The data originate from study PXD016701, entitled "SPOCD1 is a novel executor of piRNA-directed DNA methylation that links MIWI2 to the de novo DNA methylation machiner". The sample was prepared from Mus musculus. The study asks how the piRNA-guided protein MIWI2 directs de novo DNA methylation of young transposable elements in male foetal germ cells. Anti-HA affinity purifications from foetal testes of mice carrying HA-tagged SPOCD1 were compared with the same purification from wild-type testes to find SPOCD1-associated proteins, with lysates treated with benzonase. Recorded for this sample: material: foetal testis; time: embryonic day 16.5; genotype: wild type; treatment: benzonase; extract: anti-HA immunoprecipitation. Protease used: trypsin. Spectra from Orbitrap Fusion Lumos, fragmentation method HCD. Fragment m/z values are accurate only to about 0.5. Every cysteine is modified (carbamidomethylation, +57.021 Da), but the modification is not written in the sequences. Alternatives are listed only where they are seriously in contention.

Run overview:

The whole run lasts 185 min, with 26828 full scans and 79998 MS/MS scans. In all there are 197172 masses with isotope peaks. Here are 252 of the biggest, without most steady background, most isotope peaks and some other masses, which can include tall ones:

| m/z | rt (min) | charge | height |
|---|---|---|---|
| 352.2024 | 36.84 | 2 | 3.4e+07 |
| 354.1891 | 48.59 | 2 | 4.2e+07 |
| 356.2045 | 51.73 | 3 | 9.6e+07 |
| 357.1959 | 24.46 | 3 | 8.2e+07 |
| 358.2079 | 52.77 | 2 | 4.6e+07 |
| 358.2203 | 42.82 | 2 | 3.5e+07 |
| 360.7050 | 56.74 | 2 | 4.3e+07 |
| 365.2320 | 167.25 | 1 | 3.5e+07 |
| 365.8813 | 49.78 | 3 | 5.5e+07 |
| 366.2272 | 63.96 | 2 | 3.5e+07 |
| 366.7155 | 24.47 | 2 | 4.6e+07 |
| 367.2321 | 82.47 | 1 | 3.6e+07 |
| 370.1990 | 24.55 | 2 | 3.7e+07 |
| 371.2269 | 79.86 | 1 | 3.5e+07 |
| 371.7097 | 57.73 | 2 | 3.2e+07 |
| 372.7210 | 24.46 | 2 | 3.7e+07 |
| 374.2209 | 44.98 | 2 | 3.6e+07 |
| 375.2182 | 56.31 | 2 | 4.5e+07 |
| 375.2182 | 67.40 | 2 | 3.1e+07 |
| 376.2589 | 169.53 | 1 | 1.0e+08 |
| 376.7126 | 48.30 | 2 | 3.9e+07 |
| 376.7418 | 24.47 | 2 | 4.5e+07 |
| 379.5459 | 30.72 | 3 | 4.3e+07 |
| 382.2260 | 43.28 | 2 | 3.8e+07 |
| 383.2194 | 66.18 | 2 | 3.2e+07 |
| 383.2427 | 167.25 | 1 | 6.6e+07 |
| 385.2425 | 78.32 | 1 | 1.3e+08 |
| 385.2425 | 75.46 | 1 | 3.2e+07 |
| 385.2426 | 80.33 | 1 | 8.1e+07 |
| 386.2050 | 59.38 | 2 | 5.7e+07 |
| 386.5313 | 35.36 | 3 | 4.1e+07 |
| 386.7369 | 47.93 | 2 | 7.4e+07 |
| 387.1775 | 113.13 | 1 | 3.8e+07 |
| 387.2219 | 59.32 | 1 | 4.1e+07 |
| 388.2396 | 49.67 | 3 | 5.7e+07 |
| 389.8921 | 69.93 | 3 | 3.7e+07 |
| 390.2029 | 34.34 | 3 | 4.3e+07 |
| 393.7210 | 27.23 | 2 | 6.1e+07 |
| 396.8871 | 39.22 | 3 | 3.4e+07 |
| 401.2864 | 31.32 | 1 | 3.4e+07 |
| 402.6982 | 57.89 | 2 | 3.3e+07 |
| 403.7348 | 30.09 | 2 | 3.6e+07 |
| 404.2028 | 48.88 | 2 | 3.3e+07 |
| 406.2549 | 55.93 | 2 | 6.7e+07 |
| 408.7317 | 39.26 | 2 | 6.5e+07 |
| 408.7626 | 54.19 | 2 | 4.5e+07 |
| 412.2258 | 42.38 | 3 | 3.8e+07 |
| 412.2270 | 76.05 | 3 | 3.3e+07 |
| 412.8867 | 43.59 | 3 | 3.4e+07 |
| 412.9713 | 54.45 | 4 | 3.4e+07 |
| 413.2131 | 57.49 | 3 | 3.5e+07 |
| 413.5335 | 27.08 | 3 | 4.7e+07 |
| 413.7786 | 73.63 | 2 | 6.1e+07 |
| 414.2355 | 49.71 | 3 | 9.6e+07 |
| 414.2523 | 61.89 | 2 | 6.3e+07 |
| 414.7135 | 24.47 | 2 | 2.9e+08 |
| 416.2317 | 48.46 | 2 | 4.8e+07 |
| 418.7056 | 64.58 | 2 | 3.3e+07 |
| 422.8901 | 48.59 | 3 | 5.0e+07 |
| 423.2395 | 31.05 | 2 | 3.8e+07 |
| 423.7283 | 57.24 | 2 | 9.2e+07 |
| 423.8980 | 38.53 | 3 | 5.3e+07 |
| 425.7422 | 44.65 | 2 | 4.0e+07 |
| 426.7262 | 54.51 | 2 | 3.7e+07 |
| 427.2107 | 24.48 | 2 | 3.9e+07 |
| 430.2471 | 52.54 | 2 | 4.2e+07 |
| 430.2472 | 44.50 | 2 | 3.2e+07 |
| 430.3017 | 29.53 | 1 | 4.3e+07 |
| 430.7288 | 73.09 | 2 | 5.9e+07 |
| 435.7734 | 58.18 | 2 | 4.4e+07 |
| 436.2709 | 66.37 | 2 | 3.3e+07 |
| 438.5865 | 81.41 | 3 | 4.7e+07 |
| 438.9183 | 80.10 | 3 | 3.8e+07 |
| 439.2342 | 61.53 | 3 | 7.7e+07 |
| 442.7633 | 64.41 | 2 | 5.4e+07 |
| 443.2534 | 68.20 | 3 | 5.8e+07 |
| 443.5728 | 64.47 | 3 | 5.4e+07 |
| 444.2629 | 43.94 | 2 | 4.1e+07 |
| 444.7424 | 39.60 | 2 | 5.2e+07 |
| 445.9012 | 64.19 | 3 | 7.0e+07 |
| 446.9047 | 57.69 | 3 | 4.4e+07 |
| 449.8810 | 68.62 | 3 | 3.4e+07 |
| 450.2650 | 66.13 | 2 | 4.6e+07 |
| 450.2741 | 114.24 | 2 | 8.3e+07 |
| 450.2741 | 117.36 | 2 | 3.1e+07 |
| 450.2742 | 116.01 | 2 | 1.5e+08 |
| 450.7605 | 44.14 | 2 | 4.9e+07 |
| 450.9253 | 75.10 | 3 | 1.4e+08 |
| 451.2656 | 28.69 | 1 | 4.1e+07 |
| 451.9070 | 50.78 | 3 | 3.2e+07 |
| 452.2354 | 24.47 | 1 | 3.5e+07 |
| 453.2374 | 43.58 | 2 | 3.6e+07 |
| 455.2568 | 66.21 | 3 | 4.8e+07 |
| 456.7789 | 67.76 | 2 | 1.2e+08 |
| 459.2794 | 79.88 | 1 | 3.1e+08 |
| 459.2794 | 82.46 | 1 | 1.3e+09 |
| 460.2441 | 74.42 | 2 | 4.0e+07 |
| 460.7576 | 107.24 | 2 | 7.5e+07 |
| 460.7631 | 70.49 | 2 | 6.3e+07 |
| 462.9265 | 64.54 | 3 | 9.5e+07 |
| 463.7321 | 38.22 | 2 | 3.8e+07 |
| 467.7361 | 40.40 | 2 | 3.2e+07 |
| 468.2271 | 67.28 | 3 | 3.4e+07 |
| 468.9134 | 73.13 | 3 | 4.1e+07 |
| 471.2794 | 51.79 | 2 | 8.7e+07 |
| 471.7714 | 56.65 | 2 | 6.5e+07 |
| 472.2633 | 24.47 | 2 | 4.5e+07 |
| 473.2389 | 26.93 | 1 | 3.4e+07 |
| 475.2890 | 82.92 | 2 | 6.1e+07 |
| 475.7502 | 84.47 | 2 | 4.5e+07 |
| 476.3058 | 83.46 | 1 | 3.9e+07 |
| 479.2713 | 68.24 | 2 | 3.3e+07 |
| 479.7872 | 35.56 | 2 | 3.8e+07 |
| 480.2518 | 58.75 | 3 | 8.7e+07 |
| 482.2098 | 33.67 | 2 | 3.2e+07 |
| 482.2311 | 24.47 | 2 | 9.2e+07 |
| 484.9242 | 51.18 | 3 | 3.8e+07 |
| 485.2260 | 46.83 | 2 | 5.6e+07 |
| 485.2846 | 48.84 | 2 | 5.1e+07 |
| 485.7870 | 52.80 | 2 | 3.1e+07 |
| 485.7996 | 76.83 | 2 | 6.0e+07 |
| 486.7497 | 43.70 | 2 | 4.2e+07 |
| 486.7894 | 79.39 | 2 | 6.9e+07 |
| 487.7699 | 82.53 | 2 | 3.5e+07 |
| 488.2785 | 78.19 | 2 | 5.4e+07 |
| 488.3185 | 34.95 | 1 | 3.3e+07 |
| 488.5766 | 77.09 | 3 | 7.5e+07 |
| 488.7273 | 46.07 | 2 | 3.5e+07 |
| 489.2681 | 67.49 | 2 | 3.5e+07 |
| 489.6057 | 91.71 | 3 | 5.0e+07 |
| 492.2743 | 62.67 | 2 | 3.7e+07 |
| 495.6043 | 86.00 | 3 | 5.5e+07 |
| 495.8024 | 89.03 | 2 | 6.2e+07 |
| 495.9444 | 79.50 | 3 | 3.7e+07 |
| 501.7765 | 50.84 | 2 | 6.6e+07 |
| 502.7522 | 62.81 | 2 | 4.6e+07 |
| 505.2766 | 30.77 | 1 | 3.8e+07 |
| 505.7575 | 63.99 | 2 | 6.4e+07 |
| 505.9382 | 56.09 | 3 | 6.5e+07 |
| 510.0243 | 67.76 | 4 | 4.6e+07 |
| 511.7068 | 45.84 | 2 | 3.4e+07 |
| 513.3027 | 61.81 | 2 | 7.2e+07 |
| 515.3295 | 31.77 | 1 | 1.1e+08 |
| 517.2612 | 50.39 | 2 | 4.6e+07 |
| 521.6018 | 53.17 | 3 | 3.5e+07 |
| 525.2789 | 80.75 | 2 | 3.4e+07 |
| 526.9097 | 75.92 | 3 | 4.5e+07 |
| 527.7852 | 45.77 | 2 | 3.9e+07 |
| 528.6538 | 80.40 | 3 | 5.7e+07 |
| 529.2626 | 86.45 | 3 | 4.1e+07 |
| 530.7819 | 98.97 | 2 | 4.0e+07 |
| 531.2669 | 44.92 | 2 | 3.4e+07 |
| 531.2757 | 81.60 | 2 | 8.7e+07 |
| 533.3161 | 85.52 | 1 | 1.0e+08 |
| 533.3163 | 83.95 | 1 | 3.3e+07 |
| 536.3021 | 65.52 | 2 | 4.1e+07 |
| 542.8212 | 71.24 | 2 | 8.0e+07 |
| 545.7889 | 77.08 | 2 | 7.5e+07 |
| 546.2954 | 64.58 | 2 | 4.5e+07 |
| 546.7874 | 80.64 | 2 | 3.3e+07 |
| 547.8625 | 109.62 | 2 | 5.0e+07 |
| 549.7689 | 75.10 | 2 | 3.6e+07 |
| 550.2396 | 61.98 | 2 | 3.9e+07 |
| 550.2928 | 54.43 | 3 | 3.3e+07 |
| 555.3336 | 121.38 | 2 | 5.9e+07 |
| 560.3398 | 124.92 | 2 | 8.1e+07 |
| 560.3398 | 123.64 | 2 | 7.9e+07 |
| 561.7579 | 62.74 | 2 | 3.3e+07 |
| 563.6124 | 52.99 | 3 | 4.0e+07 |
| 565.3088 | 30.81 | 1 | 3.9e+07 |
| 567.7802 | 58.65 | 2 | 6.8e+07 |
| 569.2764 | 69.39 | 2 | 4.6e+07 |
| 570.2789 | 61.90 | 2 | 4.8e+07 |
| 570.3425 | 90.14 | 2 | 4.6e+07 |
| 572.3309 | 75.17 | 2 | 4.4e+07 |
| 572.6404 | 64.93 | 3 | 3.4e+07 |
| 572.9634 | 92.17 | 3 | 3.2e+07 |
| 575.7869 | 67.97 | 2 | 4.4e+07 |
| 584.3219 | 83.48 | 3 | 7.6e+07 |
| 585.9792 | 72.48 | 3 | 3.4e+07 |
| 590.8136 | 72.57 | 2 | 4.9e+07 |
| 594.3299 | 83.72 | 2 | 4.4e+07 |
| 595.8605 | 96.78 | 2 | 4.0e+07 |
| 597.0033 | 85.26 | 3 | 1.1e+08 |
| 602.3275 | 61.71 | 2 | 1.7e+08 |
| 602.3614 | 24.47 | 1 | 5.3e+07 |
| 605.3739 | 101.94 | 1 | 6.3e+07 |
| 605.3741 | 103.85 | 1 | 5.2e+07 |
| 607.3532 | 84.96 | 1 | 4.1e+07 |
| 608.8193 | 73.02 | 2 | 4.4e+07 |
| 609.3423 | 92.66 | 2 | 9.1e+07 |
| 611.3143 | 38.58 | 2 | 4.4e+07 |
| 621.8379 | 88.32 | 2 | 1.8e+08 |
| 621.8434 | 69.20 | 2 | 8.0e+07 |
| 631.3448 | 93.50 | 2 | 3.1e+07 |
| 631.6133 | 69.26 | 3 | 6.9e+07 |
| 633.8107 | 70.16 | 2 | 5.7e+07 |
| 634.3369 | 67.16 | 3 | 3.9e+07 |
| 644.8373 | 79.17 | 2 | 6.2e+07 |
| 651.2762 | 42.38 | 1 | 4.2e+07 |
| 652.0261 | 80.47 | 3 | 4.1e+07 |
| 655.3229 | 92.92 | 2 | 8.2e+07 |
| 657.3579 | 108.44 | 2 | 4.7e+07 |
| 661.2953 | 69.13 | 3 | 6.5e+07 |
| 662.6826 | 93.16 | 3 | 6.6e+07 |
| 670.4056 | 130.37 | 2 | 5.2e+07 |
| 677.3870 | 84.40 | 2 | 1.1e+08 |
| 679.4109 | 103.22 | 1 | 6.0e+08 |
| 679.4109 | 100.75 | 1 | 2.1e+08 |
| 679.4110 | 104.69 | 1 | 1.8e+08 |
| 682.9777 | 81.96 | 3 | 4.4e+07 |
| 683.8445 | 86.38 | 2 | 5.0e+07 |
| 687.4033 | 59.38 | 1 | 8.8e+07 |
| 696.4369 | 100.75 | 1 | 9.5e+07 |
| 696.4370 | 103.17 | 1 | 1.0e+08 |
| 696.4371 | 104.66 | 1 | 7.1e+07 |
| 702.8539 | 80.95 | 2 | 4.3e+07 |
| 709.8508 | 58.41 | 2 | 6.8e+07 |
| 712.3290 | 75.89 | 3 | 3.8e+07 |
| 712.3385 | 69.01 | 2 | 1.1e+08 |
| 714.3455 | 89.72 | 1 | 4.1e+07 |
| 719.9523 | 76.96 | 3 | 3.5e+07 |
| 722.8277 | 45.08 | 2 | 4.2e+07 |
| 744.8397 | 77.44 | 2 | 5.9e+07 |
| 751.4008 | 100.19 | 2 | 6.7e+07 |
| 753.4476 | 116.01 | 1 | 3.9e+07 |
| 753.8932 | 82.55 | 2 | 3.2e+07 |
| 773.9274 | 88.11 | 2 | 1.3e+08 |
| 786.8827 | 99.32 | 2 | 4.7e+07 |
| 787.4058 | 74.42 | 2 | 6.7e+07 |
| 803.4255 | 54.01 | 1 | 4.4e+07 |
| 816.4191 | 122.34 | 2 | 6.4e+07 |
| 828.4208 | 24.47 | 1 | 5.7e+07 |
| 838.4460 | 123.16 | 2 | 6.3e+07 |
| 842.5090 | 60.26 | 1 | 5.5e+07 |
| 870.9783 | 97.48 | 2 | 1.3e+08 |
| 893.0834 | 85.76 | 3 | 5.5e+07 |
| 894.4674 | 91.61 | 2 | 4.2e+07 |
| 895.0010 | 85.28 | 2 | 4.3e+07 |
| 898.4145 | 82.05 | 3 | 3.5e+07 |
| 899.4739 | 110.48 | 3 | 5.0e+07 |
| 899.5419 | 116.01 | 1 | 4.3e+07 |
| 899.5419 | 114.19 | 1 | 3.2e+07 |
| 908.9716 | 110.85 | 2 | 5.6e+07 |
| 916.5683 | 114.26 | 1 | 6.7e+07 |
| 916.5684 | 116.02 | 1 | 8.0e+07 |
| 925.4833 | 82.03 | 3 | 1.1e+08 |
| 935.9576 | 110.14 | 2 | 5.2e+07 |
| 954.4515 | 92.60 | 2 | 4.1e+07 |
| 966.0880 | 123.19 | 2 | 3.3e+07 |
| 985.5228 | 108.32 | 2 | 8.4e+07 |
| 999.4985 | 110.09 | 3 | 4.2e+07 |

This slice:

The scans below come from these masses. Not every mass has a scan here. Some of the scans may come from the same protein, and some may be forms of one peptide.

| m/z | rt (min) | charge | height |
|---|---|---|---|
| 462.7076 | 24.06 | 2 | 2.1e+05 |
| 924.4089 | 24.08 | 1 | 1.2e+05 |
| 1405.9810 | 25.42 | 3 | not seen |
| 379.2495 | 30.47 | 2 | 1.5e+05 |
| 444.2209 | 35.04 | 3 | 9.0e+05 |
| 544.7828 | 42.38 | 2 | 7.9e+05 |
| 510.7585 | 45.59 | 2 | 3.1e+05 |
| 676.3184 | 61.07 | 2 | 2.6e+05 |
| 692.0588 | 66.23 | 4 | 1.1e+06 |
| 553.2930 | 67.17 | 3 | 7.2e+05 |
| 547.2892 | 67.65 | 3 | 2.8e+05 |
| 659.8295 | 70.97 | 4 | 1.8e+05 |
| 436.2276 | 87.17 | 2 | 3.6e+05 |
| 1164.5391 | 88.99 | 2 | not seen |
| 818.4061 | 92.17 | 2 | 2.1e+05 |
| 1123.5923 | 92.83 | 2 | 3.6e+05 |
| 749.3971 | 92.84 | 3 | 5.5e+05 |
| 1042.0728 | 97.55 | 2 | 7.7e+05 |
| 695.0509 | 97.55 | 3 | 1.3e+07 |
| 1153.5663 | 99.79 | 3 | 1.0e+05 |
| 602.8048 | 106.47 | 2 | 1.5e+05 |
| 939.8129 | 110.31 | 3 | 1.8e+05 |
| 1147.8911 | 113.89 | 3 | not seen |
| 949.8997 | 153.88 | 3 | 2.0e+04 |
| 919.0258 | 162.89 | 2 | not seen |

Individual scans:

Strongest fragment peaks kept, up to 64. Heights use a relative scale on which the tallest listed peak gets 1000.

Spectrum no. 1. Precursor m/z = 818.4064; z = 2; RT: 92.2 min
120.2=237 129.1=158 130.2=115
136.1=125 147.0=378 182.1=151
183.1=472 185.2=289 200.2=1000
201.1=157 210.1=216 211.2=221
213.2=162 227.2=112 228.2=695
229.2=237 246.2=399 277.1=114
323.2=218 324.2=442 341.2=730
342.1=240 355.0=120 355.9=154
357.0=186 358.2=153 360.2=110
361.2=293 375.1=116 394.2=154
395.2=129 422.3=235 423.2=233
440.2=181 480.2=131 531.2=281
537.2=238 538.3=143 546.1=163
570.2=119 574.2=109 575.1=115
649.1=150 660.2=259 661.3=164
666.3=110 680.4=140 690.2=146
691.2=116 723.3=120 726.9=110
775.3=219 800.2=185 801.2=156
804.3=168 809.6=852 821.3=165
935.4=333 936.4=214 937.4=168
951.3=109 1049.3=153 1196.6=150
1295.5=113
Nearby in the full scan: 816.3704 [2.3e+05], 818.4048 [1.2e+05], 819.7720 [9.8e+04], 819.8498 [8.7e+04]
Ion assignments: y1 +K 147.0, y2 +V 246.2, y3 +D 361.2, y5 +GI 531.2, y6 +E 660.2, y7 +D 775.3, y8 +C 935.4, y9 +N 1049.3, y10 +F 1196.6, y11 +V 1295.5, b2 +QV 228.2, b3 +L 341.2, b4 +V 440.2, y1-H2O 129.1, b2-H2O 210.1, b3-H2O 323.2, b3-NH3 324.2, b4-H2O 422.3, b5-NH3 570.2, a2 200.2, precursor-H2O^2 809.6, F immonium 120.2, y8 isotope 936.4
Match: QVLVFNCDEGIDVK
P(correct): 99%
Source protein: Cytoplasmic dynein 2 heavy chain 1 (Dync2h1, Q45VK7)

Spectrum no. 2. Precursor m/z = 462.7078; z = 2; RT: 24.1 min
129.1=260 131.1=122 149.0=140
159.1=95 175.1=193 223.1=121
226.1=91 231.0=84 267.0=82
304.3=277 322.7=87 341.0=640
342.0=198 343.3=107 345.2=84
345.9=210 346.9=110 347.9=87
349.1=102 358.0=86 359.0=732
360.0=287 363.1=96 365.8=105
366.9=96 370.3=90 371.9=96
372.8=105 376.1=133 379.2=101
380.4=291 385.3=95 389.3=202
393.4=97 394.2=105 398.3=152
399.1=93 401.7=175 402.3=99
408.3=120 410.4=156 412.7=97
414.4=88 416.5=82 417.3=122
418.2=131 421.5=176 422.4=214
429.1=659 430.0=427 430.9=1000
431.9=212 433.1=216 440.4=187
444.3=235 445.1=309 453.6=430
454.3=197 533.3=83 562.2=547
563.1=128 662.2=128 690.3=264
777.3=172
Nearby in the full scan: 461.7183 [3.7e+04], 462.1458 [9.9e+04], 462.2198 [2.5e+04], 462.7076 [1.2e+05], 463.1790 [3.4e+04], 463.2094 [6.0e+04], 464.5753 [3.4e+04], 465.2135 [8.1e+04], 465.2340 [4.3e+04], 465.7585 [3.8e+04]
Ion assignments: y1 +R 175.1, y2 +E 304.3, y3 +E 433.1, y4 +E 562.2, y5 +K 690.3, y6 +S 777.3, y6^2 389.3, b3 +M[+15.9949]SK 363.1, b3-H2O 345.2, precursor-H2O^2 453.6, y4 isotope 563.1
Match: M[+15.9949]SKEEER
P(correct): 99%
Source protein: Nuclear factor 1 A-type (Nfia, Q02780)

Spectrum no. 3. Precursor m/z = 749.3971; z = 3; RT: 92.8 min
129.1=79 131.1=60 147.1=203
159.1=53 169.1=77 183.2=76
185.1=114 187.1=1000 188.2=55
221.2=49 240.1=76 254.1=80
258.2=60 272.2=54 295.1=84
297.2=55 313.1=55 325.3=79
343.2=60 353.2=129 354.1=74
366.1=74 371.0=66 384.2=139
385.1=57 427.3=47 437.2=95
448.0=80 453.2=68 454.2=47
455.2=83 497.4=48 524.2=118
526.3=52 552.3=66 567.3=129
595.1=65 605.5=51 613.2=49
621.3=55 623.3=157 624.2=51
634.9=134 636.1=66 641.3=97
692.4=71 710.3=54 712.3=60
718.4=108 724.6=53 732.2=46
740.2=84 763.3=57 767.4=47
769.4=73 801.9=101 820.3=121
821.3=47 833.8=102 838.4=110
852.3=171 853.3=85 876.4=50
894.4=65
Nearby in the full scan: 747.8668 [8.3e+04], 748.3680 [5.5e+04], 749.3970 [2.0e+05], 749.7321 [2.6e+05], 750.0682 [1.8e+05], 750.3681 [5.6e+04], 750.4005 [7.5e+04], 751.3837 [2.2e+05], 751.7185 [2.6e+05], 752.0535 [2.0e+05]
Ion assignments: y2 +PA 187.1, y3 +A 258.2, y8 641.3, y9 +A 712.3, b2 +LA 185.1, b3 +S 272.2, b11 894.4, y2-H2O 169.1, y3-H2O 240.1, y5-H2O 384.2, y6-H2O 455.2, y7-H2O 526.3, y8-H2O 623.3, b3-H2O 254.1, b4-H2O 353.2, b14-H2O^2 567.3, b21^2 or y11-H2O 852.3, y8-H2O isotope 624.2
Match: LASVPAGGAVAVSAAPGSAAPAAGSAPA
P(correct): 90%
Source protein: Large ribosomal subunit protein P2 (Rplp2, P99027)

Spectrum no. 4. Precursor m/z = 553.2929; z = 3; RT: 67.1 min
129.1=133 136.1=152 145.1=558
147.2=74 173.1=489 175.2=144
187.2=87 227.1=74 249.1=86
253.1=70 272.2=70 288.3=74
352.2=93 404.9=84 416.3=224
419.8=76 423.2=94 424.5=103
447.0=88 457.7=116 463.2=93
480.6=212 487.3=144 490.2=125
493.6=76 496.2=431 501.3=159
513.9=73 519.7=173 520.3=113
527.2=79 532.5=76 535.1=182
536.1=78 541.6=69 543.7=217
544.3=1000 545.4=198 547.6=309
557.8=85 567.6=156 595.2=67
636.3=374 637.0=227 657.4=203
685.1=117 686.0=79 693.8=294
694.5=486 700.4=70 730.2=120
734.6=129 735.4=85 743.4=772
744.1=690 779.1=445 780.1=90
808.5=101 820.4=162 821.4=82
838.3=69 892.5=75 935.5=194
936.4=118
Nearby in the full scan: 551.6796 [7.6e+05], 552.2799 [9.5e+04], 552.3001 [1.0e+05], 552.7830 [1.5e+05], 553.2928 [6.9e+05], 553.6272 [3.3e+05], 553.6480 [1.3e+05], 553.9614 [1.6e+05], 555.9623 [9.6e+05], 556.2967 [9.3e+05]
Ion assignments: y1 +R 175.2, y2 +L 288.3, y3 +Q 416.3, y4 +Q 544.3, y5 +I 657.4, y7 +DY 935.5, y8^2 +K 532.5, y10^2 +HA 636.3, y11^2 +D 693.8, y11^3 463.2, y12^2 +V 743.4, y12^3 496.2, y13^2 +A 779.1, b2 +TA 173.1, b3 +V 272.2, b6 +DHA 595.2, b8 +KD 838.3, b8^2 419.8, b9^2 +Y 501.3, b10^2 +I 557.8, y4-NH3 527.2, a2 145.1, y6 or b8-H2O 820.4, precursor-H2O^3 547.6, Y immonium 136.1, y4 isotope 545.4, y7 isotope 936.4
Match: TAVDHAKDYIQQLR
P(correct): 99%
Source protein: Large ribosomal subunit protein uL22m (Mrpl22, Q8BU88)

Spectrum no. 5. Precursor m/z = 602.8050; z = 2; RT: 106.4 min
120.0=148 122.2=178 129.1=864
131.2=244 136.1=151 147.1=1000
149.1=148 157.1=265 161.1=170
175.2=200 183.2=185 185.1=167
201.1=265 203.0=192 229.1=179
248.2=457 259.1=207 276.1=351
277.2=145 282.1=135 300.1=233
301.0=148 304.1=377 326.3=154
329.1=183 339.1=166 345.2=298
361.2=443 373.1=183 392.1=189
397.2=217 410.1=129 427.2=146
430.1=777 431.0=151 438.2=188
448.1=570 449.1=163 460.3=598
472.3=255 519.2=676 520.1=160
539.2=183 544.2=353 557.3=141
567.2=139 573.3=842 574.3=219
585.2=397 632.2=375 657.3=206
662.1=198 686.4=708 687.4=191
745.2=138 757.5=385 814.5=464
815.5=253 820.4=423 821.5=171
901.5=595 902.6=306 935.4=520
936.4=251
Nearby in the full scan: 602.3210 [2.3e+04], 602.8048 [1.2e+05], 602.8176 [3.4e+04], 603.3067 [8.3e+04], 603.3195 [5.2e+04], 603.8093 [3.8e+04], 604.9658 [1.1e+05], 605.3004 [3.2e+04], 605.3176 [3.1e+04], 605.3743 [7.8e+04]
Ion assignments: y1 +R 175.2, y2 +E 304.1, y3 +G 361.2, y5 +AS 519.2, b5 557.3, b6 +E 686.4, b7 +A 757.5, b9 +SG 901.5, a1 129.1, y5 isotope 520.1, b6 isotope 687.4, b9 isotope 902.6
Match: RNGTKEASGER
P(correct): 80%
Other contenders: anything else (confidence 20%)
Source protein: SLX4 structure-specific endonuclease subunit homolog (S. cerevisiae) (Slx4, F7A9G8), if the peptide is right

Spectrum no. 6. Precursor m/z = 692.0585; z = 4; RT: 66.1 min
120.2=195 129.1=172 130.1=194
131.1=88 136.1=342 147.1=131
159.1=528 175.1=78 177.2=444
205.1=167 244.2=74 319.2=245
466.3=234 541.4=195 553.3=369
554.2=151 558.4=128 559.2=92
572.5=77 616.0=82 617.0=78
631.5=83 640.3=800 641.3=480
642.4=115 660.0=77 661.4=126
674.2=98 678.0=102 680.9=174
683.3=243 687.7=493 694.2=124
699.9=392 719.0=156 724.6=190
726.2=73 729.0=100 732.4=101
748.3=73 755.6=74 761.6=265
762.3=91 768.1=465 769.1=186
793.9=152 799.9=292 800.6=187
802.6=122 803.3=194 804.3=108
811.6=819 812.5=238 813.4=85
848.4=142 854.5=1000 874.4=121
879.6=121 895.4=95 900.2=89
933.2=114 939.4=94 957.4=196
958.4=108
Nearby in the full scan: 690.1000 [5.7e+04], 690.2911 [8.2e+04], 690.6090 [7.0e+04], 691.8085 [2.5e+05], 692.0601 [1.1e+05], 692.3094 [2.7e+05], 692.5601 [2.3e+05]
Ion assignments: y1 +R 175.1, b8 661.4, b9 +A 732.4, b10 +A 803.3, b11 +A 874.4, b19^2 811.6, b19-H2O^2 802.6, b21-H2O^2 895.4, precursor-H2O^4 687.7, Y immonium 136.1, W immonium 159.1, b10 isotope 804.3
Match: [+42.0106]-MSGSGAAGAAAGPAPPAQEEGM[+15.9949]TWWYR
P(correct): 60%
Other contenders: FGVPQIGEFYGATECNCSIANMDGK (confidence 5%); anything else (confidence 35%)
Source protein: Calcium channel flower homolog (Cacfd1, Q8BG21), if the peptide is right

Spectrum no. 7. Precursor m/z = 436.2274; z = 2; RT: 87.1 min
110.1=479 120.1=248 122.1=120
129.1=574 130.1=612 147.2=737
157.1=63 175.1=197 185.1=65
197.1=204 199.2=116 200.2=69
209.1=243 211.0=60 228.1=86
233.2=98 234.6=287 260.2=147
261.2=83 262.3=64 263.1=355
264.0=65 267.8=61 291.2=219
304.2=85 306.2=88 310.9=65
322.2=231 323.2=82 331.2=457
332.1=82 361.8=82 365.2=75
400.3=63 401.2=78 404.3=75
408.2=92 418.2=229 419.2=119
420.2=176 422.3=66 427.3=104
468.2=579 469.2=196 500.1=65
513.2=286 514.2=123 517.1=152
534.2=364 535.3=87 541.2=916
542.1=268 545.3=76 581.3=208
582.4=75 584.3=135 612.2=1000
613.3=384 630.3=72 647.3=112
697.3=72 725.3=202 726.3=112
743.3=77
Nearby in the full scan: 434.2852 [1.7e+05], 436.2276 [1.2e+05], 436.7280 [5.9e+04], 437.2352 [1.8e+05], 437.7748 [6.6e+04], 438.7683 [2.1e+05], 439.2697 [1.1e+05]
Ion assignments: y1 +K 147.2, y2 +I 260.2, y4 +AH 468.2, y4^2 234.6, y5^2 +G 263.1, y7 +MS 743.3, b4 404.3, b7 +AHI 725.3, y1-H2O 129.1, a7 697.3, y6 or b6 612.2, precursor-H2O^2 427.3, H immonium 110.1, y4 isotope 469.2
Match: QMSGAHIK
P(correct): 80%
Other contenders: anything else (confidence 20%)
Source protein: Poly(rC)-binding protein 4 (Pcbp4, P57724), if the peptide is right

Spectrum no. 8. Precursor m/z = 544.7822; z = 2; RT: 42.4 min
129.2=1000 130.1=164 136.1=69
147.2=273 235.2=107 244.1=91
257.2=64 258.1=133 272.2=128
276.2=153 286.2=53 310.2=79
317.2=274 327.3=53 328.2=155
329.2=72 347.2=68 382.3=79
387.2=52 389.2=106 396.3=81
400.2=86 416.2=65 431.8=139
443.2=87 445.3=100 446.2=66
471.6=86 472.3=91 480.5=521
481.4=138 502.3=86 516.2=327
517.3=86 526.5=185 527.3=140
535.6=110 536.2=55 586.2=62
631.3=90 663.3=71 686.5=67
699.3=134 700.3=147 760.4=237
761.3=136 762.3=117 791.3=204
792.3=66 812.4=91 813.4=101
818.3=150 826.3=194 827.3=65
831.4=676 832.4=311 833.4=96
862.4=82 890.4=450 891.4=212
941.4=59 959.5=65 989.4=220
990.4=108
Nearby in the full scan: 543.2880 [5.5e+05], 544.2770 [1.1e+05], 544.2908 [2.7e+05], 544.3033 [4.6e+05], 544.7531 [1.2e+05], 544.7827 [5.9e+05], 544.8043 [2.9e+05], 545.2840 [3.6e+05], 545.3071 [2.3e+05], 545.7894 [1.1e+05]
Ion assignments: y1 +K 147.2, y2 +E 276.2, y3 +L 389.2, y7 831.4, y7^2 416.2, y8 +Q 959.5, y8^2 480.5, b2 +EQ 258.1, b6 700.3, b7 +L 813.4, y1-H2O 129.2, y6-NH3 686.5, y8-H2O 941.4, precursor-H2O^2 535.6, y7 isotope 832.4
Match: EQKDAQLEK
P(correct): 95%
Source protein: Nuclease EXOG, mitochondrial (Exog, Q8C163)

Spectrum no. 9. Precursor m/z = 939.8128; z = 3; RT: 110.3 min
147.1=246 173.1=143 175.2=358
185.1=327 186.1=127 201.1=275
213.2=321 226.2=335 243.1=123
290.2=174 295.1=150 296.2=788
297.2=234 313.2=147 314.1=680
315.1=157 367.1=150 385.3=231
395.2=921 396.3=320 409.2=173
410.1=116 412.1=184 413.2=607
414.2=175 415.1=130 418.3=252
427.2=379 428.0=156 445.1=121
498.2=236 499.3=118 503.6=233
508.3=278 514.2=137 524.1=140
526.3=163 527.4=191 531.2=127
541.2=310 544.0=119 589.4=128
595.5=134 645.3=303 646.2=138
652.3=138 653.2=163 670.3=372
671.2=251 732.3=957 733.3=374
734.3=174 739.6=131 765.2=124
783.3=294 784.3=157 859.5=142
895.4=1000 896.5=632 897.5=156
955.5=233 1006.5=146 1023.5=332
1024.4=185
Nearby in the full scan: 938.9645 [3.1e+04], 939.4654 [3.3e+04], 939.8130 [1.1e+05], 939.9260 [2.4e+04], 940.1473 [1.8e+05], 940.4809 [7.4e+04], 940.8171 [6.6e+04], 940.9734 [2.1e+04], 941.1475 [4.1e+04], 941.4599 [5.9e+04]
Ion assignments: y1 +R 175.2, y2 +D 290.2, y4 +LQ 531.2, y5 +N 645.3, y6 +S 732.3, y7 +Y 895.4, y8 +Q 1023.5, b2 +VL 213.2, b3 +T 314.1, b4 +V 413.2, b5 +I 526.3, y8-NH3 1006.5, b3-H2O 296.2, b4-H2O 395.2, b5-H2O 508.3, a2 185.1, a4 385.3, b4-H2O isotope 396.3, b4 isotope 414.2, y5 isotope 646.2, y6 isotope 733.3, y7 isotope 896.5, y8 isotope 1024.4
Match: VLTVIPQSVEEIGDTNVQYSNLQDR
P(correct): 99%
Source protein: Cytoplasmic dynein 2 heavy chain 1 (Dync2h1, Q45VK7)

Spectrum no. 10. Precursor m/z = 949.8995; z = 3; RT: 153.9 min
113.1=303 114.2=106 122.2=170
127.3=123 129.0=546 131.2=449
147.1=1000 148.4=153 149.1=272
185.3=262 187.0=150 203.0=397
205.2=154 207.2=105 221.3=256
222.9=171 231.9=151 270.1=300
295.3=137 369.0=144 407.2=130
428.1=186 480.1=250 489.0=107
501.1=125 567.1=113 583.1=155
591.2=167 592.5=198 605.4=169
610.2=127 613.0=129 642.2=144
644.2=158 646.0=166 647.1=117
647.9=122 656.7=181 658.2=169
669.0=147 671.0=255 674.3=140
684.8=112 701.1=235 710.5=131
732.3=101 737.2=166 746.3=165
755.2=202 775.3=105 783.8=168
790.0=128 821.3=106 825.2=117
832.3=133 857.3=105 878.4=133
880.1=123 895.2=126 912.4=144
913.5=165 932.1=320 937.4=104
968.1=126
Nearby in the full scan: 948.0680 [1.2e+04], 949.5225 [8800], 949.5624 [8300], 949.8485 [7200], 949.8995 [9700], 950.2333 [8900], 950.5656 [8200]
Ion assignments: none made
Match: unknown

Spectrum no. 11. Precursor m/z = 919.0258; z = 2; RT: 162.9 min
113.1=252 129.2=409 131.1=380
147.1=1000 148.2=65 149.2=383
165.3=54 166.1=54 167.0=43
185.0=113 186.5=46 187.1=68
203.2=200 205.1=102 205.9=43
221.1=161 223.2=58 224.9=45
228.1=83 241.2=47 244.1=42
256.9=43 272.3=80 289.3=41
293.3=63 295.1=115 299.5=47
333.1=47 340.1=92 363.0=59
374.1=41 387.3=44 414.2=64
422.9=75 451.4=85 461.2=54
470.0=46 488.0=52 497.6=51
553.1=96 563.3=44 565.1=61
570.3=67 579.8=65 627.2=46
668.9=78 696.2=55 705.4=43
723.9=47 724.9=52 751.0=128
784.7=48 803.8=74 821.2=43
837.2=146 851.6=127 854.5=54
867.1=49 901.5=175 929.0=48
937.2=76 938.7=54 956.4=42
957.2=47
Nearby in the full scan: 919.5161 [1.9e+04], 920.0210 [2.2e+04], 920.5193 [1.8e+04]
Ion assignments: none made
Match: unknown

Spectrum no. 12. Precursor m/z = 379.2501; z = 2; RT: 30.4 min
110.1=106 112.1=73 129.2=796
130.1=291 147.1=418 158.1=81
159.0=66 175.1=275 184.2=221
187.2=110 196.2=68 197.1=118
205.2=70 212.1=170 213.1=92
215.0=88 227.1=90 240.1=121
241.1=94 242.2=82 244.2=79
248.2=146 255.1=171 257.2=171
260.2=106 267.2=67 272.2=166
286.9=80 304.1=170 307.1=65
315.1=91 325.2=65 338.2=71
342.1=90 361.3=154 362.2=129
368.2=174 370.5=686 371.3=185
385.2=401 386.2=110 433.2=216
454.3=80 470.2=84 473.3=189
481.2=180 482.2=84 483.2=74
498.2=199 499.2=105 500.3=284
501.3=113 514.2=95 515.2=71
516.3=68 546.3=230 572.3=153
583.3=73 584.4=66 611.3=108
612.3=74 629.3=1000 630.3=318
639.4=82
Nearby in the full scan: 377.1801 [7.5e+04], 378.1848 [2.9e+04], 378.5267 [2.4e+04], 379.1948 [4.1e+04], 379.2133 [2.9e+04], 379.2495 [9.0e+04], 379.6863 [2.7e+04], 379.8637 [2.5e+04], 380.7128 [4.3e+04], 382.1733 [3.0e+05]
Ion assignments: y1 +K 147.1, y2 +I 260.2, y5 +AQI 572.3, y5^2 286.9, y6 +G 629.3, y6^2 315.1, b3 +KGA 257.2, b4 +Q 385.2, b5 +I 498.2, b6 +I 611.3, y1-H2O 129.2, b3-NH3 240.1, b4-NH3 368.2, b5-NH3 481.2, a2 158.1, precursor-H2O^2 370.5, b4 isotope 386.2, y6 isotope 630.3
Match: KGAQIIK
P(correct): 99%
Source protein: Large ribosomal subunit protein uL22m (Mrpl22, Q8BU88)

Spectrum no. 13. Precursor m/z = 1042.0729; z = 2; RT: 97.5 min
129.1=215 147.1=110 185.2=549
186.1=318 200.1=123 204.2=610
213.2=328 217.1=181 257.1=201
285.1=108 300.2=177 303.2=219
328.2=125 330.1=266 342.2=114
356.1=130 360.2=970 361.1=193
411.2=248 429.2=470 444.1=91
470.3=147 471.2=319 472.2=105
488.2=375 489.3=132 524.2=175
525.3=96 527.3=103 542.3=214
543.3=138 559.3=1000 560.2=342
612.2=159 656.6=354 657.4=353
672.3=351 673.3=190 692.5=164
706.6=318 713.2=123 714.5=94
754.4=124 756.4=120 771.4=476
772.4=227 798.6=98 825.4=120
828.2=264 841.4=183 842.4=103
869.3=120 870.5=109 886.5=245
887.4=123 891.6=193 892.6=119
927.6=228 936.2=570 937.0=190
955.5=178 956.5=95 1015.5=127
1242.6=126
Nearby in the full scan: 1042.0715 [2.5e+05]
Ion assignments: y1 +K 147.1, y2 +G 204.2, y3 +V 303.2, y4 +G 360.2, y5 +Q 488.2, y6 +A 559.3, y7 +I 672.3, y8 +V 771.4, y9 +D 886.5, y10 +E 1015.5, y12 +NI 1242.6, y14^2 +GK 714.5, y16^2 +LN 828.2, y18^2 +SE 936.2, b2 +VI 213.2, b3 +S 300.2, b4 +E 429.2, b5 +L 542.3, b7 +NG 713.2, b8 +K 841.4, b9 +N 955.5, b13^2 706.6, b15^2 +IA 798.6, y1-H2O 129.1, y3-H2O 285.1, y4-H2O 342.2, y5-H2O 470.3, y5-NH3 471.2, b4-H2O 411.2, b5-H2O 524.2, a2 185.2, y4 isotope 361.1, y5-NH3 isotope 472.2, y5 isotope 489.3, y6 isotope 560.2, y7 isotope 673.3, y8 isotope 772.4, b8 isotope 842.4, y9 isotope 887.4, b9 isotope 956.5
Match: VISELNGKNIEDVIAQGVGK
P(correct): 99%
Source protein: Large ribosomal subunit protein P2 (Rplp2, P99027)

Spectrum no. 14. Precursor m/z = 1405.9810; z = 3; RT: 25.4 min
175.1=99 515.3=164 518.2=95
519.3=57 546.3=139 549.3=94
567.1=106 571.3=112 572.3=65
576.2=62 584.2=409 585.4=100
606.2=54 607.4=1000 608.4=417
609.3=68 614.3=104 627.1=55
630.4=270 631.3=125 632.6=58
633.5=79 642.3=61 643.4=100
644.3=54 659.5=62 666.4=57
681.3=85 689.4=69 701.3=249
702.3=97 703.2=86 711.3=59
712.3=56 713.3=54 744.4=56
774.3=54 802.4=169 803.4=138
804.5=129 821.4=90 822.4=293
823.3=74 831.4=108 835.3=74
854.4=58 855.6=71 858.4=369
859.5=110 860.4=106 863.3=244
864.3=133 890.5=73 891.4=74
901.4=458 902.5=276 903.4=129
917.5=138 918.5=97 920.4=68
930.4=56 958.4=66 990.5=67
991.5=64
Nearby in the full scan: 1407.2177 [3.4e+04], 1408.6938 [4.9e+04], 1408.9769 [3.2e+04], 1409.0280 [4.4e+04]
Ion assignments: none made
Match: no reliable match

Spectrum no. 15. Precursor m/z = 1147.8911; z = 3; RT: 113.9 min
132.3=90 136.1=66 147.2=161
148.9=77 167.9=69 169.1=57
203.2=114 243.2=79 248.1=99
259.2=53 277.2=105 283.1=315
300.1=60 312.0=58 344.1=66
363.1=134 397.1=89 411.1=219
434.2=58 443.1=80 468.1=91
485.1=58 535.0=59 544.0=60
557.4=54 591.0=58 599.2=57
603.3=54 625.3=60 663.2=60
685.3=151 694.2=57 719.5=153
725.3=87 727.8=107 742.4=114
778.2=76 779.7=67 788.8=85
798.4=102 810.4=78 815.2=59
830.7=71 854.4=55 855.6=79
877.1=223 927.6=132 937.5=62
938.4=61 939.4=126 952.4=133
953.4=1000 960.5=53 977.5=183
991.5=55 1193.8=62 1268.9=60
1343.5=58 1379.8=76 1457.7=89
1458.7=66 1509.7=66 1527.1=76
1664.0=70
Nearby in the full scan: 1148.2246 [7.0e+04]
Ion assignments: y1 +K 147.2, y2 +T 248.1, y3 +D 363.1, y4 +A 434.2, y7 +ALT 719.5, y15 1457.7, y16^2 +H 798.4, y18^2 +GT 877.1, y19^2 +T 927.6, y20^2 +V 977.5, b4 443.1, b5 +N 557.4, b6 +Q 685.3, b7 +G 742.4, b7-NH3 725.3, a3 344.1, Y immonium 136.1, y15 isotope 1458.7
Match: [-17.0265]-QYPANQGQDVEYLVTGTHPYPAGPGVALTADTK
P(correct): 99%
Source protein: Pleiotropic regulator 1 (Plrg1, Q922V4)

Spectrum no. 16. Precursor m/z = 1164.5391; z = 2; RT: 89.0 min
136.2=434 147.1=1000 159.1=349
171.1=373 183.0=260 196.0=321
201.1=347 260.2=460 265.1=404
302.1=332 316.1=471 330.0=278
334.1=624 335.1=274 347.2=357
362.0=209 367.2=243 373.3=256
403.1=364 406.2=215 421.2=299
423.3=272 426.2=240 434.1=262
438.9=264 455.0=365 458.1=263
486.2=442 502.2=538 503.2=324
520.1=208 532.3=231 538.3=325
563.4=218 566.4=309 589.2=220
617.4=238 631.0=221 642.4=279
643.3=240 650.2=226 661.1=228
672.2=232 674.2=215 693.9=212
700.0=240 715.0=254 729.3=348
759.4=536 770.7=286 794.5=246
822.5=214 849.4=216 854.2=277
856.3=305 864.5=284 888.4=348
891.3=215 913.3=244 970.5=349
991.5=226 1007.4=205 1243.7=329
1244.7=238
Ion assignments: y1 +K 147.1, y2 +L 260.2, y4 +LE 502.2, y6 +GI 672.2, y7 +S 759.4, y8 +E 888.4, y12 1243.7, b2 +YT 265.1, b5 +SVD 566.4, b9 970.5, b3-H2O 334.1, a4 423.3, y12 isotope 1244.7
Match: YTSVDTSSEDPGNSESGILELK
P(correct): 90%
Source protein: Cytoplasmic dynein 2 heavy chain 1 (Dync2h1, Q45VK7)

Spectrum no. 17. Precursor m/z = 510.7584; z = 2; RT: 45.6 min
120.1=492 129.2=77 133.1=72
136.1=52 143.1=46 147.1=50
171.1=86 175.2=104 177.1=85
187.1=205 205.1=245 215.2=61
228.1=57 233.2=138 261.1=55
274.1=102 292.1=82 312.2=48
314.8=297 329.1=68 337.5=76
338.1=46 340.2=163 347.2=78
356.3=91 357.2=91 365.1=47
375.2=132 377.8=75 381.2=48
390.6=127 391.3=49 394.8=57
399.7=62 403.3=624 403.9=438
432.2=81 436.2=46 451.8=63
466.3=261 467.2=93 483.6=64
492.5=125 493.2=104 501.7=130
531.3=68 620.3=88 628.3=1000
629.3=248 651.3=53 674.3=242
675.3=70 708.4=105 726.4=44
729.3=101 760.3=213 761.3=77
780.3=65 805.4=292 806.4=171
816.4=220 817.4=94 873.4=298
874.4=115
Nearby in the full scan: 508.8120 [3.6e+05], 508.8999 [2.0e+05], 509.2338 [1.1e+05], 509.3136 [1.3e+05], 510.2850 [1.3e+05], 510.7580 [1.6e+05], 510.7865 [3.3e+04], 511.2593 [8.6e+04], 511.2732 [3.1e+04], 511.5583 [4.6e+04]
Ion assignments: y1 +R 175.2, y3 +QE 432.2, y4 +V 531.3, y5 +P 628.3, y5^2 314.8, y6 +T 729.3, y7 +S 816.4, y8 +G 873.4, b2 +FG 205.1, b3 +S 292.1, b2-H2O 187.1, b3-H2O 274.1, b4-H2O 375.2, a2 177.1, precursor-H2O^2 501.7, y5 isotope 629.3, y7 isotope 817.4, y8 isotope 874.4
Match: FGSTPVQER
P(correct): 98%
Source protein: Pantetheinase (Vnn1, Q9Z0K8)

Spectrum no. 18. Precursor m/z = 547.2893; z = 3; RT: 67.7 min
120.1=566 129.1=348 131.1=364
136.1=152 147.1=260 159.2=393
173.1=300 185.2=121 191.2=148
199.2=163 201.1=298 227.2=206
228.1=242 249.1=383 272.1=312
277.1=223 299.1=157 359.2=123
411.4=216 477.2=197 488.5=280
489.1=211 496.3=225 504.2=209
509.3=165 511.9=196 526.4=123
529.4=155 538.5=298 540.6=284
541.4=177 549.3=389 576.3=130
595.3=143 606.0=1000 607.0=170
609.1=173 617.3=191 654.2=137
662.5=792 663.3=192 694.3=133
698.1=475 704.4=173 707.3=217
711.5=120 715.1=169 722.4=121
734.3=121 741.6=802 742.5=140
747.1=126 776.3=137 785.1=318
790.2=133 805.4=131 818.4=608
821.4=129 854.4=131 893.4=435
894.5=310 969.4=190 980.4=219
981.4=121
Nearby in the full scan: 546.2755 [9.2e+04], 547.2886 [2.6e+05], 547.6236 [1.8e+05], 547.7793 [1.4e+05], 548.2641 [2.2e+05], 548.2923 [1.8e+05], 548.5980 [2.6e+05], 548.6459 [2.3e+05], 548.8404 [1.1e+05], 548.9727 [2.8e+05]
Ion assignments: y1 +K 147.1, y3^2 +SY 199.2, y4 +E 526.4, y5 +K 654.2, y7 +SL 854.4, y8 +D 969.4, y9^2 +Q 549.3, y10^2 +I 606.0, y11^2 +L 662.5, y12^2 +A 698.1, y13^2 +S 741.6, y14^2 +S 785.1, b2 +AS 159.2, y1-H2O 129.1, y4-NH3 509.3, b3-H2O 228.1, b4-H2O 299.1, a2 131.1, Y immonium 136.1
Match: ASSALIQDSLKESYK
P(correct): 99%
Source protein: Cytoplasmic dynein 2 heavy chain 1 (Dync2h1, Q45VK7)

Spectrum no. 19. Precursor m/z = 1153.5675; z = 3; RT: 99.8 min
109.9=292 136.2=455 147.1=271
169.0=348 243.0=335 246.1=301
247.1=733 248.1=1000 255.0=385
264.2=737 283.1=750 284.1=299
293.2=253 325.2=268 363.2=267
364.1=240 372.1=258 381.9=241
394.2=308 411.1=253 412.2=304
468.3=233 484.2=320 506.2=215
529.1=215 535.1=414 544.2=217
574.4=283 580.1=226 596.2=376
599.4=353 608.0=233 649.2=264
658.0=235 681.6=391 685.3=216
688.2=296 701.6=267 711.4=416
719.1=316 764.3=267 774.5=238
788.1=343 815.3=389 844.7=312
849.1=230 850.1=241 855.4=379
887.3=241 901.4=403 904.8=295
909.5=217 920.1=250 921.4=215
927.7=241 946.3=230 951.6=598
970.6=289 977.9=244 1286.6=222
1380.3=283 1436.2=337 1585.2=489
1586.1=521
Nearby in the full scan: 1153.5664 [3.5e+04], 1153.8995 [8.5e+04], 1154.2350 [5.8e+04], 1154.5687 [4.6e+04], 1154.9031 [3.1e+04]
Relative to scan 15, this peptide measures about 17.03 Da heavier. Recurring here: that scan's y1, y2, y3, y7 and y19^2.
Ion assignments: y1 +K 147.1, y2 +T 248.1, y3 +D 363.2, y5 +TA 535.1, y7 +AL 719.1, y13^2 599.4, y19^2 927.7, y25^2 1286.6, y27^3 +GQ 920.1, b8 887.3, b3-NH3 372.1, b6-NH3 685.3, a2 264.2, H immonium 109.9, Y immonium 136.2
Match: QYPANQGQDVEYLVTGTHPYPAGPGVALTADTK
P(correct): 90%
Source protein: Pleiotropic regulator 1 (Plrg1, Q922V4)

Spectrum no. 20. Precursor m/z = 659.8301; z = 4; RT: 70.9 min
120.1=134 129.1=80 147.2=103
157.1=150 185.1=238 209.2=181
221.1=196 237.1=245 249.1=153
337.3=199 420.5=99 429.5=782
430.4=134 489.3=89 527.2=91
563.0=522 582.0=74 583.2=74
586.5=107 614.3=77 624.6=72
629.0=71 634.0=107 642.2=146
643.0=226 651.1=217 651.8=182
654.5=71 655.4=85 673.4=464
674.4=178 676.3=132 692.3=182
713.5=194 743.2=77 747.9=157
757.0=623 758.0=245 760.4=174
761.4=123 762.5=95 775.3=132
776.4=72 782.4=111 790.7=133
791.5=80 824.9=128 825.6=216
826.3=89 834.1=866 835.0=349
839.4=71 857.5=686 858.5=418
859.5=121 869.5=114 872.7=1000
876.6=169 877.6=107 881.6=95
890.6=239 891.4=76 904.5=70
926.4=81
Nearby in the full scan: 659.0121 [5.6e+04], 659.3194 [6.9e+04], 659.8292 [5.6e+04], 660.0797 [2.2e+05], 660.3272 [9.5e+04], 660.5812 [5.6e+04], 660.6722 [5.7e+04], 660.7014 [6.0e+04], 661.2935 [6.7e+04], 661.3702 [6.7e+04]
Ion assignments: y1 +K 147.2, y4 +TLK 489.3, y6 +PS 673.4, y6^2 337.3, y7 +S 760.4, y8 +P 857.5, y8^2 429.5, y11^2 +PGL 563.0, b2 +SP 185.1, b9 775.3, b13^2 643.0, b14^2 +V 692.3, b15^2 +E 757.0, b17^2 +PG 834.1, b18^2 +L 890.6, y8-H2O 839.4, b7-H2O 583.2, b15-H2O^2 747.9, b18-H2O^2 881.6, a2 157.1, y6 isotope 674.4, b9 isotope 776.4, y8 isotope 858.5
Match: SPGSGSQSSGWHEVEPGLPSPSTLKK
P(correct): 90%
Source protein: Nuclear factor 1 A-type (Nfia, Q02780)

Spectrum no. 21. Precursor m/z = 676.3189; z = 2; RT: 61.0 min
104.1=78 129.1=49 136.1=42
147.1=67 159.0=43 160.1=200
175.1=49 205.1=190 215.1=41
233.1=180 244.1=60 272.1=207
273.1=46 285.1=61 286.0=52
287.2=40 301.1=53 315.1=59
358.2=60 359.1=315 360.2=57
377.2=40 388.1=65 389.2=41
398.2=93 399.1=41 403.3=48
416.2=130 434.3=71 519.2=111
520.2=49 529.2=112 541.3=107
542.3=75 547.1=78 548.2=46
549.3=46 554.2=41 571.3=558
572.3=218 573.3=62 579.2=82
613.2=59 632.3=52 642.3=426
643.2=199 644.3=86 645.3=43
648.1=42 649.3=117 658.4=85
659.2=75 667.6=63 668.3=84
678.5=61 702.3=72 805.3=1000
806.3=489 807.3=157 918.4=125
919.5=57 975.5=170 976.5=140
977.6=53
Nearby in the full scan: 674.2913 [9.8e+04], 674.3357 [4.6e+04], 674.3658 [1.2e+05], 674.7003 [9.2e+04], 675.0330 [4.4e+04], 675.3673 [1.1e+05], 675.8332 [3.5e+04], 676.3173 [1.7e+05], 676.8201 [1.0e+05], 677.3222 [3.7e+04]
Ion assignments: y1 +R 175.1, y3 +SP 359.1, y5 +PD 571.3, y6 +A 642.3, y7 +Y 805.3, y7^2 403.3, y8 +I 918.4, y9 +G 975.5, b2 +MT 233.1, b4 +GS 377.2, b5 +G 434.3, b6 +I 547.1, y5-NH3 554.2, b2-H2O 215.1, b5-H2O 416.2, b6-H2O 529.2, a2 205.1, a6 519.2, y2 or b3-H2O 272.1, precursor-NH3^2 668.3, Y immonium 136.1, y3 isotope 360.2, y5 isotope 572.3, y6 isotope 643.2, y7 isotope 806.3, y8 isotope 919.5
Match: MTGSGIYAPDSPR
P(correct): 99%
Source protein: Pantetheinase (Vnn1, Q9Z0K8)

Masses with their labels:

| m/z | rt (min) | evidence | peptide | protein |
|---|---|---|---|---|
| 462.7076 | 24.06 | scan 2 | M[+15.9949]SKEEER | Nfia |
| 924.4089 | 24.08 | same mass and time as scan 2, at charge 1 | M[+15.9949]SKEEER | Nfia |
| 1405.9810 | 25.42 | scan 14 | no label | - |
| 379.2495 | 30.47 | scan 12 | KGAQIIK | Mrpl22 |
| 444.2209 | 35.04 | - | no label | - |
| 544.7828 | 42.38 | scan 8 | EQKDAQLEK | Exog |
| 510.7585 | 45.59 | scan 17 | FGSTPVQER | Vnn1 |
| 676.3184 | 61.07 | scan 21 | MTGSGIYAPDSPR | Vnn1 |
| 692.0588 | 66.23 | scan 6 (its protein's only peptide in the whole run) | [+42.0106]-MSGSGAAGAAAGPAPPAQEEGM[+15.9949]TWWYR (uncertain) | Cacfd1, if the peptide is right (rests on one peptide) |
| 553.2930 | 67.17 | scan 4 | TAVDHAKDYIQQLR | Mrpl22 |
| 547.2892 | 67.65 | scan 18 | ASSALIQDSLKESYK | Dync2h1 |
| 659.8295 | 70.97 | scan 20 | SPGSGSQSSGWHEVEPGLPSPSTLKK | Nfia |
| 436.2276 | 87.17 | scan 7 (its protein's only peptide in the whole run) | QMSGAHIK (uncertain) | Pcbp4, if the peptide is right (rests on one peptide) |
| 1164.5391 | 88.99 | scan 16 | YTSVDTSSEDPGNSESGILELK | Dync2h1 |
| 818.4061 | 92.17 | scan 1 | QVLVFNCDEGIDVK | Dync2h1 |
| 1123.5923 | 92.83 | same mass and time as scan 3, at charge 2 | LASVPAGGAVAVSAAPGSAAPAAGSAPA | Rplp2 |
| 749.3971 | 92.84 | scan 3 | LASVPAGGAVAVSAAPGSAAPAAGSAPA | Rplp2 |
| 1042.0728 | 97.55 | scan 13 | VISELNGKNIEDVIAQGVGK | Rplp2 |
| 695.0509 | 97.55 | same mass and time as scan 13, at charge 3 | VISELNGKNIEDVIAQGVGK | Rplp2 |
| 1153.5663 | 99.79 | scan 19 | QYPANQGQDVEYLVTGTHPYPAGPGVALTADTK | Plrg1 |
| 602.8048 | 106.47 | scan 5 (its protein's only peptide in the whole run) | RNGTKEASGER (uncertain) | Slx4, if the peptide is right (rests on one peptide) |
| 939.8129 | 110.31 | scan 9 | VLTVIPQSVEEIGDTNVQYSNLQDR | Dync2h1 |
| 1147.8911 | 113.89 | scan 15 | [-17.0265]-QYPANQGQDVEYLVTGTHPYPAGPGVALTADTK | Plrg1 |
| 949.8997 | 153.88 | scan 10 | no label | - |
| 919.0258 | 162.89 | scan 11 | no label | - |

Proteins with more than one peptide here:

- Scans 1, 9, 16 and 18: 4 peptides of Cytoplasmic dynein 2 heavy chain 1 (Dync2h1, Q45VK7). These scans cover residues 955-979, 1574-1595, 1709-1722 and 3465-3479 of its 4306 residues.
- Scans 2 and 20: 2 peptides of Nuclear factor 1 A-type (Nfia, Q02780). These scans cover residues 71-77 and 323-348 of its 532 residues.
- Scans 3 and 13: 2 peptides of Large ribosomal subunit protein P2 (Rplp2, P99027). These scans cover residues 42-89 of its 115 residues.
- Scans 4 and 12: 2 peptides of Large ribosomal subunit protein uL22m (Mrpl22, Q8BU88). These scans cover residues 106-112 and 185-198 of its 206 residues.
- Scans 17 and 21: 2 peptides of Pantetheinase (Vnn1, Q9Z0K8). These scans cover residues 117-125 and 276-288 of its 512 residues.